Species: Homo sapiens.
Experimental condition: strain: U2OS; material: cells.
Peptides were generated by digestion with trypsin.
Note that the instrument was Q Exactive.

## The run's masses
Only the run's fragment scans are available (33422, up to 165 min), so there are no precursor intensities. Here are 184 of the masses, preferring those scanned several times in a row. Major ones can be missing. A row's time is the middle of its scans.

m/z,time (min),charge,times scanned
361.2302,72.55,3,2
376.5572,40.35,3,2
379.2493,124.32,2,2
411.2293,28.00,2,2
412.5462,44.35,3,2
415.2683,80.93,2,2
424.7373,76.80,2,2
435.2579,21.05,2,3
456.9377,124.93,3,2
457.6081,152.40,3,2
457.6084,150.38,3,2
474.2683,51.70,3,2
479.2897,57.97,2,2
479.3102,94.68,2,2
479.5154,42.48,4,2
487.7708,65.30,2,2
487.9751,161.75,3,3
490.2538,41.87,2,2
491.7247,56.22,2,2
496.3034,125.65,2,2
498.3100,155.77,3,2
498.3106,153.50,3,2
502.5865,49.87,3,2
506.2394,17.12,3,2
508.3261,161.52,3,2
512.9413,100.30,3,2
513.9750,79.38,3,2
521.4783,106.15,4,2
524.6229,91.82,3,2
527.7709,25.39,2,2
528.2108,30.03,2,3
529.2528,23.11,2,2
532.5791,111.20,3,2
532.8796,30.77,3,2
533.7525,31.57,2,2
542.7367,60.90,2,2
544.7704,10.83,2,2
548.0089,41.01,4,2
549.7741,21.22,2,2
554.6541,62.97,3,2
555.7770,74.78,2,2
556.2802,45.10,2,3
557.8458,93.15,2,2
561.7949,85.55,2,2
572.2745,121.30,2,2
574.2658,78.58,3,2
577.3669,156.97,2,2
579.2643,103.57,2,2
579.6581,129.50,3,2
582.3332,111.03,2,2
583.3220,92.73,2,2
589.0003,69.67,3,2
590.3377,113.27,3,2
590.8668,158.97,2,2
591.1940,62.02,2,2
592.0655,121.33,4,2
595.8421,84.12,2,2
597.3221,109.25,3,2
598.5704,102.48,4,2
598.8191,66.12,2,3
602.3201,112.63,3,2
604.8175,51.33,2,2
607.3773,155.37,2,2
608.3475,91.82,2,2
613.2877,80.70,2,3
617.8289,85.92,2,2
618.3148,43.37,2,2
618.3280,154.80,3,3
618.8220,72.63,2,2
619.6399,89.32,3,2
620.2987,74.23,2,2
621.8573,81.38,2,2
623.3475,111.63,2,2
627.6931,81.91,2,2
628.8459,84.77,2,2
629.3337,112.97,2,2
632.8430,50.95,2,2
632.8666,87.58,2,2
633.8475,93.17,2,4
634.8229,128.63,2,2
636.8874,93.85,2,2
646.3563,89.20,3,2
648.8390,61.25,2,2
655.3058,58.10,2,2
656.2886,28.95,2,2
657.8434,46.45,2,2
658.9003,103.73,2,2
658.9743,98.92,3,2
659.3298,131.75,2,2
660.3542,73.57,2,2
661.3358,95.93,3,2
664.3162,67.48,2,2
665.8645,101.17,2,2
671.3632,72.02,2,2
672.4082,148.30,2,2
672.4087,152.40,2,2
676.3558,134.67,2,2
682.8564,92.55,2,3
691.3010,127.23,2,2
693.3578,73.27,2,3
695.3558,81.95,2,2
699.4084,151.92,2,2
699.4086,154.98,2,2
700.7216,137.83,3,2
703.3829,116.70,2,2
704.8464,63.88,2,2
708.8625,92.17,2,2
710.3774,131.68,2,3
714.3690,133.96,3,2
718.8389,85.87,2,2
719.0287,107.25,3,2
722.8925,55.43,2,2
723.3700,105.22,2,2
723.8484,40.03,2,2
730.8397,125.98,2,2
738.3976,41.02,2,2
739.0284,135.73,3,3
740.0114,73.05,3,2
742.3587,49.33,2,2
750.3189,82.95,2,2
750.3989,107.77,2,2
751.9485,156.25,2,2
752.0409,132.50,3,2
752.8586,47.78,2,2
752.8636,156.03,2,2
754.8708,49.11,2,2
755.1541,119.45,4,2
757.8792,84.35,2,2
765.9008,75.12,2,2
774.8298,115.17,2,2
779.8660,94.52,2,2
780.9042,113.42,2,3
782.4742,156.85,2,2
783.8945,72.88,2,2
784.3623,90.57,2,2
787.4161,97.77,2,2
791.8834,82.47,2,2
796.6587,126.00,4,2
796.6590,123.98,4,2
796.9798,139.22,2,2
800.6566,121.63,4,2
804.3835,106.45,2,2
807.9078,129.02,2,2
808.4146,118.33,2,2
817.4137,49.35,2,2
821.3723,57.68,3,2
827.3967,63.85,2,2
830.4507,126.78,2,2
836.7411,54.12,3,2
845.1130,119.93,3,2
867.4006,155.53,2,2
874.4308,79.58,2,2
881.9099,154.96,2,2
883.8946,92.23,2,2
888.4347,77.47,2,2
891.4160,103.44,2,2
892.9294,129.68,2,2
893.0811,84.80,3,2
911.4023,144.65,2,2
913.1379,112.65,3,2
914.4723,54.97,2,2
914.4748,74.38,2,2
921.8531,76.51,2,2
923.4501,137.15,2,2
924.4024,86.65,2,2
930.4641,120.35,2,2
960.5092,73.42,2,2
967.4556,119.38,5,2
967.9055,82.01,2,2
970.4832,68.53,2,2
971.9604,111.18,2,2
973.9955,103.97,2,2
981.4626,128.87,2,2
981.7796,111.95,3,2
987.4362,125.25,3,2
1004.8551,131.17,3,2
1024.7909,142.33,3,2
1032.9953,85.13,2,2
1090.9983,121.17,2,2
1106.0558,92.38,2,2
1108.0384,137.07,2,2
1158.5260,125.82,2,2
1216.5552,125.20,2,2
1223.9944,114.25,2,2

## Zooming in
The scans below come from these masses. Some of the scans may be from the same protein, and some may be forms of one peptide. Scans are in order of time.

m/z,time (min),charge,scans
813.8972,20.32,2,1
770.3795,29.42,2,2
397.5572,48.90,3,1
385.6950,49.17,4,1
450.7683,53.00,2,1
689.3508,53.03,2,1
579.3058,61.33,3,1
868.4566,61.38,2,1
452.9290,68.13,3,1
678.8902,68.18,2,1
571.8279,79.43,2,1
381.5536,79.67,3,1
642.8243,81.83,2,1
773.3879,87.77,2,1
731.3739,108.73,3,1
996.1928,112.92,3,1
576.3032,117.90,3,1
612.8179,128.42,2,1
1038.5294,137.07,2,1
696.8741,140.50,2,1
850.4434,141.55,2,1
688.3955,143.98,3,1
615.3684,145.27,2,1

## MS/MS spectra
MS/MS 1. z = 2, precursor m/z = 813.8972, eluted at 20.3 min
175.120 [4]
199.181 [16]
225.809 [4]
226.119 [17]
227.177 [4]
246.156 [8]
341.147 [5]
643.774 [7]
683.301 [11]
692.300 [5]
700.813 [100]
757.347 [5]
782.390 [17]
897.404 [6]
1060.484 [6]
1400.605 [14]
Fragment ions: 700.81 -> y12^2, 782.39 -> y7, 226.12 -> int PQ, 199.18 -> a2, 1400.61 -> y12, 246.16 -> y2, 643.77 -> y11-17^2, 1060.48 -> y9, 897.40 -> y8, 757.35 -> y13^2, 692.30 -> y12-17^2, 341.15 -> int PQD, 175.12 -> y1, 227.18 -> b2
Peptide: ILPQDYDHAQAEAR
P(correct): 99%

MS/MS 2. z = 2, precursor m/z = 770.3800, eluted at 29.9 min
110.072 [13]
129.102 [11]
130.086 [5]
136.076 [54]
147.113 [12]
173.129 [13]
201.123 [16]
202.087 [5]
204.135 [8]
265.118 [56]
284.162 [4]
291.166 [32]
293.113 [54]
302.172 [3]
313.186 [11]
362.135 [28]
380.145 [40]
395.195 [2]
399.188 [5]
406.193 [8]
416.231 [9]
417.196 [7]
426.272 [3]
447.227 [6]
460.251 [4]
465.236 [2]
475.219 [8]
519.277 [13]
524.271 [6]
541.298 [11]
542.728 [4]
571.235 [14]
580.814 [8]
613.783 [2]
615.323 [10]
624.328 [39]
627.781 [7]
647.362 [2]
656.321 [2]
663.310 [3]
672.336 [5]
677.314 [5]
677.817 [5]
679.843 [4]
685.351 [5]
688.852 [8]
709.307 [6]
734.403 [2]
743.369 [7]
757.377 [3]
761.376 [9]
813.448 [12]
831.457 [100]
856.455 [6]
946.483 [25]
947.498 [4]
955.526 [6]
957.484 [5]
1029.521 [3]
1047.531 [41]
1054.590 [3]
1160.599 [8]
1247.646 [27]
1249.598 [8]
Fragment ions: 831.46 -> y8, 265.12 -> a2, 293.11 -> b2, 136.08 -> immonium Y, 1047.53 -> y10, 380.15 -> b3, 624.33 -> y12^2, 291.17 -> y3, 362.14 -> b3-18, 1247.65 -> y12, 946.48 -> y9, 201.12 -> int SL, 519.28 -> y5, 173.13 -> int SL-28, 147.11 -> y1, 813.45 -> y8-18, 541.30 -> int PSKLD, 313.19 -> int PSK, 129.10 -> y1-18, 615.32 -> y12-18^2, 416.23 -> y8^2, 761.38 -> precursor-18^2, 1249.60 -> b11, 475.22 -> b4-18, 580.81 -> y11^2, 688.85 -> y13^2, 204.14 -> y2, 406.19 -> y4, 417.20 -> int SLTD, 524.27 -> y10^2, 709.31 -> b6, 130.09 -> y1-17, 679.84 -> y13-18^2, 284.16 -> int SLT-18, 1029.52 -> y10-18, 426.27 -> int PSKL, 302.17 -> int SLT, 734.40 -> y7, 465.24 -> y9-17^2
Peptide: YESLTDPSKLDSGK
P(correct): 99%

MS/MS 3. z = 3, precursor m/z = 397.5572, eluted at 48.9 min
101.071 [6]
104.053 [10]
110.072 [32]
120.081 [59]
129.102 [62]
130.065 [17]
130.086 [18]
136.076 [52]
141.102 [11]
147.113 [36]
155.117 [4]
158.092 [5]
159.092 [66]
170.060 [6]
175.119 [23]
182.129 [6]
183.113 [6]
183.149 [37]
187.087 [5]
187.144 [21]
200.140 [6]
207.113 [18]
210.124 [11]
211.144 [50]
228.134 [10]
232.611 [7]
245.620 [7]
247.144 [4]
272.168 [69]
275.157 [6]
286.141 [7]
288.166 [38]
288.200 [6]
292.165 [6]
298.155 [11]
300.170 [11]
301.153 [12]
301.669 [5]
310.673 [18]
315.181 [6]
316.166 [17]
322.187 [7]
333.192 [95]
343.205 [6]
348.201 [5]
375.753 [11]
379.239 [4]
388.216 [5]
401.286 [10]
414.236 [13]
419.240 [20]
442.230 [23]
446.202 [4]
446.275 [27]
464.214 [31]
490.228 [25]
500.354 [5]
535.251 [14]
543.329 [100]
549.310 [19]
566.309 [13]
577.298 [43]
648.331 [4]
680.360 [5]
Fragment ions: 543.33 -> y4, 333.19 -> y2, 272.17 -> y4^2, 159.09 -> immonium W, 129.10 -> y1-18, 136.08 -> immonium Y, 211.14 -> int PL, 577.30 -> b5, 183.15 -> int PL-28, 147.11 -> y1, 464.21 -> b4, 446.28 -> y3, 130.09 -> y1-17, 316.17 -> y2-17, 414.24 -> int KGDL, 301.15 -> int KGD, 300.17 -> int LW, 232.61 -> b4^2, 286.14 -> int GDL, 315.18 -> y2-18, 343.21 -> y9^3, 292.17 -> b2, 446.20 -> b4-18, 648.33 -> b6
Peptide: YKGDLAPLWK
P(correct): 99%

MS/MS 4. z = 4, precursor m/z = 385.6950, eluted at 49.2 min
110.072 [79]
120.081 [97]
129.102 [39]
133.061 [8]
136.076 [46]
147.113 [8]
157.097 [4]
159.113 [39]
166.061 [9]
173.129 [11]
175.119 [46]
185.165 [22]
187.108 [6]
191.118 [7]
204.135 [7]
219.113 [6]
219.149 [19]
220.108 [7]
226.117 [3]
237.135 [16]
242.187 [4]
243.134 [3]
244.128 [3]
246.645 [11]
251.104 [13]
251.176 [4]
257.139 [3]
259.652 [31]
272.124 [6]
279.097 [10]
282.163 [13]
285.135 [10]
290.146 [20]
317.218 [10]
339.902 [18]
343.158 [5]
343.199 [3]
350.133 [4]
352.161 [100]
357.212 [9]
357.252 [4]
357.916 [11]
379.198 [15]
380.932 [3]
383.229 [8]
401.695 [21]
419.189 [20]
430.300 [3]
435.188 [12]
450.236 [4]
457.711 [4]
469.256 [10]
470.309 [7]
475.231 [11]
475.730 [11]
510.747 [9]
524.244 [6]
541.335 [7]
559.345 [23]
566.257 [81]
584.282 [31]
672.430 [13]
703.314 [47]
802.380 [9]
Fragment ions: 352.16 -> y5^2, 120.08 -> immonium F, 566.26 -> y4, 110.07 -> immonium H, 703.31 -> y5, 136.08 -> immonium Y, 175.12 -> y1, 401.70 -> y6^2, 290.15 -> y2, 419.19 -> y3, 237.14 -> int VH, 251.10 -> int DY-28, 475.73 -> y7^2+i, 475.23 -> y7^2, 285.14 -> int HF, 279.10 -> int DY, 510.75 -> y8^2, 357.21 -> b3, 802.38 -> y6, 191.12 -> int AF-28, 219.11 -> int AF, 343.16 -> y5-18^2, 242.19 -> b2, 350.13 -> int DYA, 257.14 -> int HF-28, 244.13 -> int KD
Peptide: LKDYAFVHFEDR
P(correct): 99%
Likely interfering peptide: VLEILGK (2+), giving 147.11 -> y1, 204.14 -> y2, 317.22 -> y3, 430.30 -> y4, 559.35 -> y5, 672.43 -> y6

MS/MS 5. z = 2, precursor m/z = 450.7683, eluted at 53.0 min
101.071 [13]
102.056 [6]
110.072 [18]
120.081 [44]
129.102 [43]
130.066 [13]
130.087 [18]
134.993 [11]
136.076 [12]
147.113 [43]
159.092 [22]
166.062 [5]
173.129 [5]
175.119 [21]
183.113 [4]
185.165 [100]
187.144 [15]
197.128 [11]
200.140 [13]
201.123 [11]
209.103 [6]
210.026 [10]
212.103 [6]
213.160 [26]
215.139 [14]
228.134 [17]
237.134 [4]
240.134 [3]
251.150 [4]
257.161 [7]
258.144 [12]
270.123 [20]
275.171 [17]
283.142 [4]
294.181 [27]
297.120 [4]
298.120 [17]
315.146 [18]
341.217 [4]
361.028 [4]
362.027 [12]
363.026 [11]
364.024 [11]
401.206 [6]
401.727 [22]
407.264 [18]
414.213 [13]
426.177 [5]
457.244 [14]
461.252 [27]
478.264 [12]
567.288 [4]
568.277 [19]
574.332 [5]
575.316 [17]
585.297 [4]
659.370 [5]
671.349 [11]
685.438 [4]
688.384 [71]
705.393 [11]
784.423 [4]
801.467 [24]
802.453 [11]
Fragment ions: 185.17 -> a2, 688.38 -> y5, 129.10 -> y1-18, 147.11 -> y1, 461.25 -> y3, 213.16 -> b2, 801.47 -> y6, 159.09 -> immonium W, 130.09 -> y1-17, 275.17 -> y2, 101.07 -> immonium Q, 414.21 -> int NLW, 258.14 -> y2-17, 671.35 -> y5-17, 257.16 -> y2-18, 574.33 -> y4, 784.42 -> y6-17, 341.22 -> int LNL
Peptide: VLNLWQK
P(correct): 99%

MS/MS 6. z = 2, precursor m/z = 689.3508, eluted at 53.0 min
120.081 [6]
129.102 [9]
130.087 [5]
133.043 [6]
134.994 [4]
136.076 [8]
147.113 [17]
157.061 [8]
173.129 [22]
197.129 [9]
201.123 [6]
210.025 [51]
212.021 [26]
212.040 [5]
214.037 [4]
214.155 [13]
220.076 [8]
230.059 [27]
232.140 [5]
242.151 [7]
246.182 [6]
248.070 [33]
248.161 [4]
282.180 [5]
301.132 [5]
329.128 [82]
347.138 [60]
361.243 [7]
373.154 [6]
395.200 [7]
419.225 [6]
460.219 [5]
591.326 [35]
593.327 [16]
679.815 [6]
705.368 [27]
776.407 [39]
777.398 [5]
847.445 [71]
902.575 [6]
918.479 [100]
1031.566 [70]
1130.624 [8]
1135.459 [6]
Fragment ions: 918.48 -> y9, 329.13 -> b3-18, 847.45 -> y8, 1031.57 -> y10, 347.14 -> b3, 776.41 -> y7, 591.33 -> y5, 248.07 -> b2, 230.06 -> b2-18, 705.37 -> y6, 197.13 -> int PV, 220.08 -> a2, 136.08 -> immonium Y, 1130.62 -> y11, 395.20 -> y3, 133.04 -> a1, 232.14 -> y2, 460.22 -> b4
Peptide: C(cam)SVLAAANPVYGR
P(correct): 99%

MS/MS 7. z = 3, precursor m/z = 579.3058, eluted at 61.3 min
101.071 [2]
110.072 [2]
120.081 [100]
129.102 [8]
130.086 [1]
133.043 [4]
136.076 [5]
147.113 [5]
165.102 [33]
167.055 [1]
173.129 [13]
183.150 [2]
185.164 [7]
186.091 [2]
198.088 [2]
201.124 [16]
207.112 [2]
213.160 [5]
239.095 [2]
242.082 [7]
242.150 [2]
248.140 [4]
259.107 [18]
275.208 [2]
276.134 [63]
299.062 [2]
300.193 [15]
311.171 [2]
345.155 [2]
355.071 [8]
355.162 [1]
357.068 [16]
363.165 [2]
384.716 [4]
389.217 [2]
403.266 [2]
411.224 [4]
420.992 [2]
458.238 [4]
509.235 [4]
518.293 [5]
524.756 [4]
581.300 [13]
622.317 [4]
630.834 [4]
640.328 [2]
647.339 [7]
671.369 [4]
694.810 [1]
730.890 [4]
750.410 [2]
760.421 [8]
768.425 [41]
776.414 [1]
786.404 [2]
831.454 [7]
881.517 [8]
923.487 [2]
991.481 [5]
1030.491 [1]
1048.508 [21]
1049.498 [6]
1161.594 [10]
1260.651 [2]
Fragment ions: 120.08 -> immonium F, 276.13 -> b2, 1048.51 -> y9, 259.11 -> b2-17, 201.12 -> int SI, 300.19 -> int SIV, 581.30 -> y10^2, 173.13 -> int SI-28, 1161.59 -> y10, 129.10 -> y1-18, 760.42 -> y6, 185.16 -> int IV-28, 831.45 -> y7, 647.34 -> y5, 518.29 -> y4, 147.11 -> y1, 213.16 -> int IV, 991.48 -> y8, 458.24 -> b4-18, 630.83 -> y11^2, 524.76 -> y9^2, 730.89 -> y13^2, 133.04 -> immonium C(cam), 622.32 -> y11-17^2, 671.37 -> b6-17, 248.14 -> a2, 101.07 -> immonium Q, 1260.65 -> y11, 345.16 -> b3-18, 363.17 -> b3, 275.21 -> y2, 403.27 -> y3, 786.40 -> b14-18^2, 130.09 -> y1-17, 1030.49 -> y9-18
Peptide: FQSIVIGC(cam)ALEDQKK
P(correct): 99%

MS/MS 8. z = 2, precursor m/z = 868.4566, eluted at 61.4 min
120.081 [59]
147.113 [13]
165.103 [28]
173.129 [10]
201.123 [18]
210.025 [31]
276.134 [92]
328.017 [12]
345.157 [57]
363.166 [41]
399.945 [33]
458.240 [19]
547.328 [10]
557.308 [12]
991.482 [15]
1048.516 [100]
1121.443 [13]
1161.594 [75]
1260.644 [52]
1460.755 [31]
Same neutral mass as scan 7, in a different charge state and at about the same time. The peaks in common include scan 7's b2, b3, y1, y8, y9, y10 and y11.
Fragment ions: 1048.52 -> y9, 276.13 -> b2, 1161.59 -> y10, 120.08 -> immonium F, 345.16 -> b3-18, 1260.64 -> y11, 363.17 -> b3, 1460.76 -> y13, 458.24 -> b4-18, 201.12 -> int SI, 991.48 -> y8, 147.11 -> y1, 557.31 -> b5-18, 173.13 -> int SI-28
Peptide: FQSIVIGC(cam)ALEDQKK
P(correct): 99%

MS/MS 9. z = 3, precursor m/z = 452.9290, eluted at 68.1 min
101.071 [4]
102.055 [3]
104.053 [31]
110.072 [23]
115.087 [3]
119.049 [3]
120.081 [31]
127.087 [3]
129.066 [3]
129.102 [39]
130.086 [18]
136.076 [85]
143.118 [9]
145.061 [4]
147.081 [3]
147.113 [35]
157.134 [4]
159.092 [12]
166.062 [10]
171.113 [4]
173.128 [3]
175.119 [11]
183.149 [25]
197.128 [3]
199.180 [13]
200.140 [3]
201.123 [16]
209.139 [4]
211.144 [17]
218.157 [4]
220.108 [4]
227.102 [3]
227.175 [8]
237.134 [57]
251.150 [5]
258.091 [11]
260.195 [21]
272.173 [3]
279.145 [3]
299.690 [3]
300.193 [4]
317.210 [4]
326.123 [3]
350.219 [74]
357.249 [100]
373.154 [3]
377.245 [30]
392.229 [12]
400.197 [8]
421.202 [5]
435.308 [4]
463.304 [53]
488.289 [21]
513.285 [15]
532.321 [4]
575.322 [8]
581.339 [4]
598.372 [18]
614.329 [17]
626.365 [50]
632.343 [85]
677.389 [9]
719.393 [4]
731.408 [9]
Fragment ions: 357.25 -> y3, 136.08 -> immonium Y, 632.34 -> y6, 350.22 -> b3, 237.13 -> b2, 463.30 -> b4, 626.37 -> b5, 129.10 -> y1-18, 147.11 -> y1, 104.05 -> immonium M, 183.15 -> int PL-28, 110.07 -> immonium H, 260.20 -> y2, 488.29 -> y4, 598.37 -> a5, 130.09 -> y1-17, 211.14 -> int PL, 614.33 -> y6-18, 199.18 -> int IL-28, 731.41 -> y7, 575.32 -> y5, 227.18 -> int IL, 251.15 -> int HI, 435.31 -> a4, 209.14 -> a2, 145.06 -> int GS, 373.15 -> int GSMP
Peptide: VHILYVGSMPLK
P(correct): 99%

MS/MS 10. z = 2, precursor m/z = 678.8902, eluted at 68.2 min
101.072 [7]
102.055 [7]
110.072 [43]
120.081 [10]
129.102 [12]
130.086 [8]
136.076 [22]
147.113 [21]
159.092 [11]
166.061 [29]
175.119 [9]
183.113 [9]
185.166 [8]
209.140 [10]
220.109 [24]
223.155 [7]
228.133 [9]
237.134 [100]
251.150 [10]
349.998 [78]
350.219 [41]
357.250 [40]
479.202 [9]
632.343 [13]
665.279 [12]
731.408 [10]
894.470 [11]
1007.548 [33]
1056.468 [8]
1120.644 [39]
Same neutral mass as scan 9, in a different charge state and at about the same time. Recurring here: scan 9's b2, b3, y1, y3, y6 and y7.
Fragment ions: 237.13 -> b2, 110.07 -> immonium H, 350.22 -> b3, 357.25 -> y3, 1120.64 -> y10, 1007.55 -> y9, 136.08 -> immonium Y, 147.11 -> y1, 632.34 -> y6, 129.10 -> y1-18, 894.47 -> y8, 251.15 -> int HI, 731.41 -> y7, 209.14 -> a2, 130.09 -> y1-17, 223.16 -> int HI-28
Peptide: VHILYVGSMPLK
P(correct): 99%

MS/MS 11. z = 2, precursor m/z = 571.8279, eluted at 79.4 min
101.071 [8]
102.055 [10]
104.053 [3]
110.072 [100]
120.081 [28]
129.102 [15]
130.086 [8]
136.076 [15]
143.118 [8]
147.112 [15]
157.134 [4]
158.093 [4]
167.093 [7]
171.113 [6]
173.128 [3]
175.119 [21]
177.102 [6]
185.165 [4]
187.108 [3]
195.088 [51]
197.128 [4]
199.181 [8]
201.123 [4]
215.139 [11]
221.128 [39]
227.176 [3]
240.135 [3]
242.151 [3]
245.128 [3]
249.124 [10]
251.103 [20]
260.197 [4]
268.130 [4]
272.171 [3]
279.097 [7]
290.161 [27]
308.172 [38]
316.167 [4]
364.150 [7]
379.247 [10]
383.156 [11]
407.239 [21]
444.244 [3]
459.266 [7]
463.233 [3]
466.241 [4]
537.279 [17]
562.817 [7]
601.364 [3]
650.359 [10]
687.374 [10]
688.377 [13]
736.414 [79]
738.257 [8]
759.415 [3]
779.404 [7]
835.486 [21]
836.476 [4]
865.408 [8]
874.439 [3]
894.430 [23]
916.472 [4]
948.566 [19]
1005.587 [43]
Fragment ions: 110.07 -> immonium H, 736.41 -> y6, 195.09 -> b2, 1005.59 -> y9, 308.17 -> b3, 120.08 -> immonium F, 290.16 -> b3-18, 835.49 -> y7, 407.24 -> b4, 175.12 -> y1, 948.57 -> y8, 379.25 -> a4, 143.12 -> int GL-28, 167.09 -> a2, 562.82 -> precursor-18^2, 171.11 -> int GL, 158.09 -> y1-17, 316.17 -> int PFA, 197.13 -> int VP, 463.23 -> int PFAF, 245.13 -> int PF
Peptide: HGLVPFAFVR
P(correct): 99%

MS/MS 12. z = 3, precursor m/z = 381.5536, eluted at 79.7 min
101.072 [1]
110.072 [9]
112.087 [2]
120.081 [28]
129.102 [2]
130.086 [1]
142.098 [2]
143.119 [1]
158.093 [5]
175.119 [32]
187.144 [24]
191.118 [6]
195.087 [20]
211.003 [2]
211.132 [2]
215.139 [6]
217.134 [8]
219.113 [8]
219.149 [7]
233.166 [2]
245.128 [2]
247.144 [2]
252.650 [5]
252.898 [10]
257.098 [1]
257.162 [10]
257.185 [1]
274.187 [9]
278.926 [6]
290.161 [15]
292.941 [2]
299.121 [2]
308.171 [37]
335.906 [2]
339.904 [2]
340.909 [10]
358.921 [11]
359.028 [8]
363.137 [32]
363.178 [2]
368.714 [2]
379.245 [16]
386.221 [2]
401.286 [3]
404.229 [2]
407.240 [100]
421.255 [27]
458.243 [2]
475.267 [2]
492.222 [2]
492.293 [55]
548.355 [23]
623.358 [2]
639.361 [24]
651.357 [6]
Same neutral mass as scan 11, in a different charge state and at about the same time. Recurring here: scan 11's b2, b3, b4 and y1.
Fragment ions: 407.24 -> b4, 492.29 -> y4, 308.17 -> b3, 175.12 -> y1, 120.08 -> immonium F, 421.26 -> y3, 639.36 -> y5, 195.09 -> b2, 379.25 -> a4, 290.16 -> b3-18, 257.16 -> y2-17, 110.07 -> immonium H, 274.19 -> y2, 217.13 -> int PF-28, 219.11 -> int FA, 219.15 -> int FV-28, 651.36 -> b6, 191.12 -> int FA-28, 158.09 -> y1-17, 252.65 -> b5^2, 404.23 -> y3-17, 475.27 -> y4-17, 211.13 -> y3^2, 112.09 -> immonium R-17, 247.14 -> int FV, 368.71 -> y6^2, 245.13 -> int PF
Peptide: HGLVPFAFVR
P(correct): 99%

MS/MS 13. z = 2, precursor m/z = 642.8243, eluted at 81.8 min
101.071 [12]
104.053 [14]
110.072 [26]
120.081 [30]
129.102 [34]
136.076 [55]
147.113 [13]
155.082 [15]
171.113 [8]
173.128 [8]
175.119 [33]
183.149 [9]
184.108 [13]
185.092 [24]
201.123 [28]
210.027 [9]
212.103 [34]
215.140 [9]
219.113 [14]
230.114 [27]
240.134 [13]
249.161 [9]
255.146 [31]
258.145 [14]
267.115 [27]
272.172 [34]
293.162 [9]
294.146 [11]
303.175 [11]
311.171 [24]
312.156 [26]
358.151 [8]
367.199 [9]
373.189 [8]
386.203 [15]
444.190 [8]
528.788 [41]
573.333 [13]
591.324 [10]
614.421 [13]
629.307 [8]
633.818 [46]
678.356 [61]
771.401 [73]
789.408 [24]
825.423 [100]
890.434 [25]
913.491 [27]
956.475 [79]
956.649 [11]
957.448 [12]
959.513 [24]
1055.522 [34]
Fragment ions: 825.42 -> y7, 678.36 -> y6, 633.82 -> precursor-18^2, 212.10 -> b2-18, 272.17 -> y2, 175.12 -> y1, 255.15 -> y2-17, 120.08 -> immonium F, 201.12 -> int TV, 230.11 -> b2, 312.16 -> b3-17, 311.17 -> b3-18, 104.05 -> immonium M, 101.07 -> a1, 591.32 -> y5, 173.13 -> int TV-28
Peptide: QTVMFSATFPR
P(correct): 99%

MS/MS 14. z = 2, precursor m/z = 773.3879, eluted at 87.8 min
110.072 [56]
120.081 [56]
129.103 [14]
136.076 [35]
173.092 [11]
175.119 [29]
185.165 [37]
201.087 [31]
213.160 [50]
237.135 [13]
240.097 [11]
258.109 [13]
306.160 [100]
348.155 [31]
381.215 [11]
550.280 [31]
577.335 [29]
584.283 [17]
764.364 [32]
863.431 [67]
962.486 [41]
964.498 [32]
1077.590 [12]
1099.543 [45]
Fragment ions: 306.16 -> y2, 863.43 -> y7, 110.07 -> immonium H, 120.08 -> immonium F, 1099.54 -> y9, 962.49 -> y8, 764.36 -> y6, 201.09 -> b2, 348.16 -> b3, 550.28 -> y9^2, 175.12 -> y1, 584.28 -> b5, 237.14 -> int VH, 173.09 -> a2
Peptide: EAFVHVVTLEDMR
P(correct): 99%

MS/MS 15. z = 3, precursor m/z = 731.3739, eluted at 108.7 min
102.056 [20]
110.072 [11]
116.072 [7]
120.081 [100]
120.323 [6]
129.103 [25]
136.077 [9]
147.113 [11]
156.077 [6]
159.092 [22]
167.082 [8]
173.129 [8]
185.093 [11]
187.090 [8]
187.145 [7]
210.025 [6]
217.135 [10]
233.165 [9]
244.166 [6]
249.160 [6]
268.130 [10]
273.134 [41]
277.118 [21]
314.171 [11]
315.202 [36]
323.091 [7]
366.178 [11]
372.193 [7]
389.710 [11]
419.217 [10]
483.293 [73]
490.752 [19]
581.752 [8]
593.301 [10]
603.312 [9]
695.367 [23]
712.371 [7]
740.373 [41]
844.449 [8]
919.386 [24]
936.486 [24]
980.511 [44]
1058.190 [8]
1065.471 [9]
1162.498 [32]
Fragment ions: 120.08 -> immonium F, 483.29 -> y5, 980.51 -> y10, 740.37 -> b6, 315.20 -> y3, 129.10 -> y1-18, 936.49 -> b8, 695.37 -> y7, 277.12 -> int FE, 102.06 -> immonium E, 490.75 -> y10^2, 110.07 -> immonium H, 389.71 -> y8-18^2, 147.11 -> y1, 366.18 -> b3, 185.09 -> int PS, 419.22 -> b7^2, 593.30 -> b5, 167.08 -> int PS-18
Peptide: LDHINFPVFEPSTPDPAPAK
P(correct): 99%

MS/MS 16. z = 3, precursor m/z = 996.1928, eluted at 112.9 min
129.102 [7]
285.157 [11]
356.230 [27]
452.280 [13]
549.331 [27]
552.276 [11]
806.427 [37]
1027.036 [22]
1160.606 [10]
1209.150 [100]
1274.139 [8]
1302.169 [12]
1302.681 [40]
Fragment ions: 1209.15 -> y26^2, 549.33 -> y10^2, 1027.04 -> y22^2, 452.28 -> y8^2, 1302.17 -> y28^2, 552.28 -> b7-18, 285.16 -> b4, 1160.61 -> y25^2
Peptide: GGLGVGEPGPLGGGGSGGPQMGLPPPPPALRPR
P(correct): 60%
Could also be: something unlisted (confidence 40%)

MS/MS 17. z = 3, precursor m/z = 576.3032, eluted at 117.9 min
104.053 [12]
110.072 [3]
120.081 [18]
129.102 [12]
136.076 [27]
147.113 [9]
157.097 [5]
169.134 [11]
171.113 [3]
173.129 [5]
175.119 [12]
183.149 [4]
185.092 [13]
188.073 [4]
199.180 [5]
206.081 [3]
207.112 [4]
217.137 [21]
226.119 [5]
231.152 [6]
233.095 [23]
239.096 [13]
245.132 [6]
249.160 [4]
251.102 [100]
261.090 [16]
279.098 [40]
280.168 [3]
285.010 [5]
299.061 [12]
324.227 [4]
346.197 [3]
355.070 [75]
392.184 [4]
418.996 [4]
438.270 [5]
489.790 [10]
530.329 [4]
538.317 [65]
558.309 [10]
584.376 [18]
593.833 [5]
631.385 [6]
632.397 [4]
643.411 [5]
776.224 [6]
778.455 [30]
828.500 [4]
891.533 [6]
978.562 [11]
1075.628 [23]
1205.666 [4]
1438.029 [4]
Fragment ions: 251.10 -> a2, 538.32 -> y9^2, 279.10 -> b2, 778.46 -> y6, 136.08 -> immonium Y, 1075.63 -> y9, 217.14 -> int IM-28, 120.08 -> immonium F, 261.09 -> b2-18, 185.09 -> int PS, 175.12 -> y1, 104.05 -> immonium M, 978.56 -> y8, 489.79 -> y8^2, 245.13 -> int IM, 891.53 -> y7, 631.39 -> y5, 593.83 -> y10-18^2, 157.10 -> int PS-28, 392.18 -> b3
Peptide: DYIMEPSIFNTLKR
P(correct): 90%

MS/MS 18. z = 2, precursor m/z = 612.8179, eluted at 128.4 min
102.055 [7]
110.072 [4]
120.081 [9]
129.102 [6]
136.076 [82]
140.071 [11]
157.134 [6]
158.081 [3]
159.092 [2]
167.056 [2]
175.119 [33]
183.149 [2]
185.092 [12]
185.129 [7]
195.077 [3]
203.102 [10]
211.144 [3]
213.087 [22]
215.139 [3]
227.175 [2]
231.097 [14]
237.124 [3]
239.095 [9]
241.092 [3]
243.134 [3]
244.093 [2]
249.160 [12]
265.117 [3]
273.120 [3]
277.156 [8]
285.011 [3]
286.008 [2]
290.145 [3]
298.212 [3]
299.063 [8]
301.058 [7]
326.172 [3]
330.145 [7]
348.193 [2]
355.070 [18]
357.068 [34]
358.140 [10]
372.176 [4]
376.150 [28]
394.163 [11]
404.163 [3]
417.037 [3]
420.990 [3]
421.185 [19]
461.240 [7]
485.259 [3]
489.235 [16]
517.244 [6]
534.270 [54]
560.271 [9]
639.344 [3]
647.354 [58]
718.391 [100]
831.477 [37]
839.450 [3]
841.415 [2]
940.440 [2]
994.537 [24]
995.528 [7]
Fragment ions: 718.39 -> y6, 136.08 -> immonium Y, 647.35 -> y5, 534.27 -> y4, 831.48 -> y7, 175.12 -> y1, 376.15 -> b3-18, 994.54 -> y8, 213.09 -> b2-18, 421.19 -> y3, 489.24 -> b4-18, 231.10 -> b2, 249.16 -> int YL-28, 394.16 -> b3, 203.10 -> a2, 560.27 -> b5-18, 277.16 -> int YL, 102.06 -> a1, 185.13 -> int LA, 517.24 -> y4-17, 157.13 -> int LA-28, 404.16 -> y3-17, 273.12 -> y2-17, 290.15 -> y2, 265.12 -> int TY, 298.21 -> int LAI, 237.12 -> int TY-28, 227.18 -> int IL, 348.19 -> int YLA
Peptide: ETYLAILMDR
P(correct): 99%

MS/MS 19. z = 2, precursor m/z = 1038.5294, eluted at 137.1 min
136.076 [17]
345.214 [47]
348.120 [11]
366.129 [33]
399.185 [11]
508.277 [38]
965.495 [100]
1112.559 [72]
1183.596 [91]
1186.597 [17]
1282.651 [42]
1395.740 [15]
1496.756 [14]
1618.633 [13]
Fragment ions: 965.50 -> y9, 1183.60 -> y11, 1112.56 -> y10, 345.21 -> y3, 1282.65 -> y12, 508.28 -> y4, 366.13 -> b3, 136.08 -> immonium Y, 1395.74 -> y13, 348.12 -> b3-18
Peptide: YSDLTTLVAFPSSSVYPTK
P(correct): 90%

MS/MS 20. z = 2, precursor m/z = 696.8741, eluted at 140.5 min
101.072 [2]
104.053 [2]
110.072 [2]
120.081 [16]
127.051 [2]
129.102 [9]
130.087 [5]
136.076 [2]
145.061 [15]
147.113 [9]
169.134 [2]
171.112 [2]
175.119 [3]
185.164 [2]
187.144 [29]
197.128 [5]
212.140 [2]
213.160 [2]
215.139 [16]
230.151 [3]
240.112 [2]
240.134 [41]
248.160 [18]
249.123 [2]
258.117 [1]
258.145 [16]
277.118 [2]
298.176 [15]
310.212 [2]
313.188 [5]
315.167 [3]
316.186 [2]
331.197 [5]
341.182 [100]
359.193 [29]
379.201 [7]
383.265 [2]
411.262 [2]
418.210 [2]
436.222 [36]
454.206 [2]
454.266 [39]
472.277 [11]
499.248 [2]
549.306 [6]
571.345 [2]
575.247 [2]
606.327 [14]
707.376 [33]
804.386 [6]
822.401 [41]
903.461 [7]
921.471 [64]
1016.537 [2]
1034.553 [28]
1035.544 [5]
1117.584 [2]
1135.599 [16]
Fragment ions: 341.18 -> b3-18, 921.47 -> y9, 240.13 -> b2-18, 822.40 -> y8, 454.27 -> b4-18, 436.22 -> y4, 707.38 -> y7, 359.19 -> b3, 187.14 -> int LT-28, 1034.55 -> y10, 248.16 -> y2, 258.15 -> b2, 215.14 -> int LT, 1135.60 -> y11, 145.06 -> b1, 606.33 -> y6, 472.28 -> b4, 147.11 -> y1, 129.10 -> y1-18, 903.46 -> y9-18, 379.20 -> y3, 549.31 -> y5, 804.39 -> y8-18, 130.09 -> y1-17, 197.13 -> int LT-18, 331.20 -> a3, 230.15 -> a2, 104.05 -> immonium M, 1117.58 -> y11-18, 571.35 -> b5, 1016.54 -> y10-18, 418.21 -> y4-18, 213.16 -> int IV, 185.16 -> int IV-28, 171.11 -> int GI
Peptide: (carb)-TLTIVDTGIGMTK
P(correct): 45%
Could also be: (carb)-TLTLVDTGIGMTK (confidence 45%)
Mass alone cannot separate the I and L versions.

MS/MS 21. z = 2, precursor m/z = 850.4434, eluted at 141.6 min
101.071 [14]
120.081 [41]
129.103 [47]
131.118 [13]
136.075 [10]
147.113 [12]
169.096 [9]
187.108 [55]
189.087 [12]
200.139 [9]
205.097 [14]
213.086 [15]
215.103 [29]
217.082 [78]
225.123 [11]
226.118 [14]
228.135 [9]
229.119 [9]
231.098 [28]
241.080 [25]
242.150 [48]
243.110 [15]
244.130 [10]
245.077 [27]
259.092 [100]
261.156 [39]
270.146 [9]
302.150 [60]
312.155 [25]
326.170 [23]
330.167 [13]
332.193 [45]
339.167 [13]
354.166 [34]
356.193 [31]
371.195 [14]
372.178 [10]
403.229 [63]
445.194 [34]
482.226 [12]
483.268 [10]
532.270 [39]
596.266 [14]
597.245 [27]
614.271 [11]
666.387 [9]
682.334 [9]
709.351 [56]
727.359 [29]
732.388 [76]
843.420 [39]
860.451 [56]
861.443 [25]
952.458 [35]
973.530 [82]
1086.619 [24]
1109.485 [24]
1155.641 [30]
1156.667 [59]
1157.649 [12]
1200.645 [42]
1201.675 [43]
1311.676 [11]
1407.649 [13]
Fragment ions: 259.09 -> b2, 973.53 -> y9, 732.39 -> y7, 403.23 -> y4, 709.35 -> b6-18, 860.45 -> y8, 242.15 -> int LQ, 129.10 -> y1-18, 332.19 -> y3, 1200.65 -> y11, 843.42 -> y8-17, 261.16 -> y2, 532.27 -> y5, 354.17 -> b3-18, 356.19 -> int LQN, 727.36 -> b6, 231.10 -> a2, 597.25 -> b5-17, 312.16 -> int SLE-18, 241.08 -> b2-18, 1086.62 -> y10, 243.11 -> int QN, 101.07 -> immonium Q, 596.27 -> b5-18, 371.20 -> int ELQ, 330.17 -> int SLE, 482.23 -> b4-18, 147.11 -> y1, 614.27 -> b5, 1311.68 -> y12-17, 244.13 -> y2-17, 372.18 -> b3, 200.14 -> int NL-28, 228.14 -> int NL
Peptide: EELQNLIQSLEAANK
P(correct): 99%

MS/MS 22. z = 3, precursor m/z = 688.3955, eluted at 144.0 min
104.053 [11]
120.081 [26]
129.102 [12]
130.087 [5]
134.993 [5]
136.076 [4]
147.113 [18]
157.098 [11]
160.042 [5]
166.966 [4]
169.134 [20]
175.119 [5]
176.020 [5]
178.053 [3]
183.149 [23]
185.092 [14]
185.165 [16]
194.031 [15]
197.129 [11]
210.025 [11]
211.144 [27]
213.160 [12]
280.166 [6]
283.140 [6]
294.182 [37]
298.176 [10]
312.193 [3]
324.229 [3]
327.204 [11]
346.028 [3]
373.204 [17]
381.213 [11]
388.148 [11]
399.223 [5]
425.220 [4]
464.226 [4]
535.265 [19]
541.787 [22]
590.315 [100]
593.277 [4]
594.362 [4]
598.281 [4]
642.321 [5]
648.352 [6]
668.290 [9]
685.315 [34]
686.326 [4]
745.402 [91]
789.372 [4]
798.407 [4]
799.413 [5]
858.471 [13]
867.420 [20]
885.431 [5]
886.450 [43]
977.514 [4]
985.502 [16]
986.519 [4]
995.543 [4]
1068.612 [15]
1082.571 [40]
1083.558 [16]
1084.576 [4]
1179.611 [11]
Fragment ions: 745.40 -> y7, 535.27 -> y5, 373.20 -> y7^2, 185.17 -> a2, 1068.61 -> y10, 858.47 -> y8, 213.16 -> b2, 327.20 -> b3, 104.05 -> immonium M, 648.35 -> y6, 283.14 -> int NPA, 175.12 -> y1, 995.54 -> b11, 594.36 -> b6, 464.23 -> y4, 324.23 -> int PLL
Peptide: VINPAVGSGLSPLLPLAMSAR
P(correct): 99%
Likely interfering peptide: SPITGNDLSPPVSFNLMFK (3+), giving 147.11 -> y1, 185.09 -> b2, 294.18 -> y2, 298.18 -> b3, 399.22 -> b4, 425.22 -> y3, 685.32 -> b7, 799.41 -> y6, 885.43 -> b9, 886.45 -> y7, 1082.57 -> y9

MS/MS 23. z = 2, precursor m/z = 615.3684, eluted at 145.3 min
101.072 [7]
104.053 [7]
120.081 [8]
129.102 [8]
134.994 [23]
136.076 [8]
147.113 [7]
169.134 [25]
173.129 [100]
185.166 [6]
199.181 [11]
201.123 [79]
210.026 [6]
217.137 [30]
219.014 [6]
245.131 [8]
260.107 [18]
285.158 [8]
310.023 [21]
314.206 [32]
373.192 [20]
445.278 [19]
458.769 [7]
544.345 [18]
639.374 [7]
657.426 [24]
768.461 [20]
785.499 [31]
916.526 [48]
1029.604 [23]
Fragment ions: 173.13 -> a2, 201.12 -> b2, 916.53 -> y8, 314.21 -> b3, 785.50 -> y7, 217.14 -> int IM-28, 657.43 -> y6, 1029.60 -> y9, 768.46 -> y7-17, 373.19 -> int IMQ, 445.28 -> y4, 544.35 -> y5, 260.11 -> int MQ, 245.13 -> int IM, 129.10 -> y1-18, 285.16 -> int VNA, 147.11 -> y1, 101.07 -> immonium Q, 104.05 -> immonium M, 458.77 -> y8^2
Peptide: SIIMQIVNALK
P(correct): 99%

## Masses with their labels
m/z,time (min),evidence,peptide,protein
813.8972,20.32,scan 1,ILPQDYDHAQAEAR,RCN1
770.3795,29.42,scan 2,YESLTDPSKLDSGK,HSP90AB1 (or a close relative)
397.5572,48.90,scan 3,YKGDLAPLWK,UPF1
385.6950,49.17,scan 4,LKDYAFVHFEDR,HNRNPR
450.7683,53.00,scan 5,VLNLWQK,SCAF8 (or a close relative)
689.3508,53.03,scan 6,C(cam)SVLAAANPVYGR,MCM3
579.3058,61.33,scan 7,FQSIVIGC(cam)ALEDQKK,BAG2
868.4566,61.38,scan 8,FQSIVIGC(cam)ALEDQKK,BAG2
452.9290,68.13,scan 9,VHILYVGSMPLK,EXOSC1
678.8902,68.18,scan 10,VHILYVGSMPLK,EXOSC1
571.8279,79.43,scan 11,HGLVPFAFVR,SRSF9
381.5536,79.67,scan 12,HGLVPFAFVR,SRSF9
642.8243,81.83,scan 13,QTVMFSATFPR,DDX46
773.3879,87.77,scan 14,EAFVHVVTLEDMR,RBM12
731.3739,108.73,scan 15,LDHINFPVFEPSTPDPAPAK,SMG8
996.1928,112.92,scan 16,GGLGVGEPGPLGGGGSGGPQMGLPPPPPALRPR (uncertain),"GIPC1, if the peptide is right"
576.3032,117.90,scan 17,DYIMEPSIFNTLKR,NELFCD
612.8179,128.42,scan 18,ETYLAILMDR,SUCLG2
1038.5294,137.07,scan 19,YSDLTTLVAFPSSSVYPTK,MCM3
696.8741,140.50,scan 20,(carb)-TLTIVDTGIGMTK (I or L uncertain),HSP90AB1 (or a close relative)
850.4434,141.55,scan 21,EELQNLIQSLEAANK,COMMD8
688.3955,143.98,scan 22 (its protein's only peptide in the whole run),VINPAVGSGLSPLLPLAMSAR,CCDC22 (rests on one peptide)
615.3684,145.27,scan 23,SIIMQIVNALK,TLK2

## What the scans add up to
- Scans 2 and 20: 2 peptides of Heat shock protein HSP 90-beta (HSP90AB1, P08238). These scans cover residues 56-69 and 83-95 of its 724 residues. Each could also come from a close relative.
- Scans 6 and 19: 2 peptides of DNA replication licensing factor MCM3 (MCM3, P25205). These scans cover residues 159-177 and 446-458 of its 808 residues.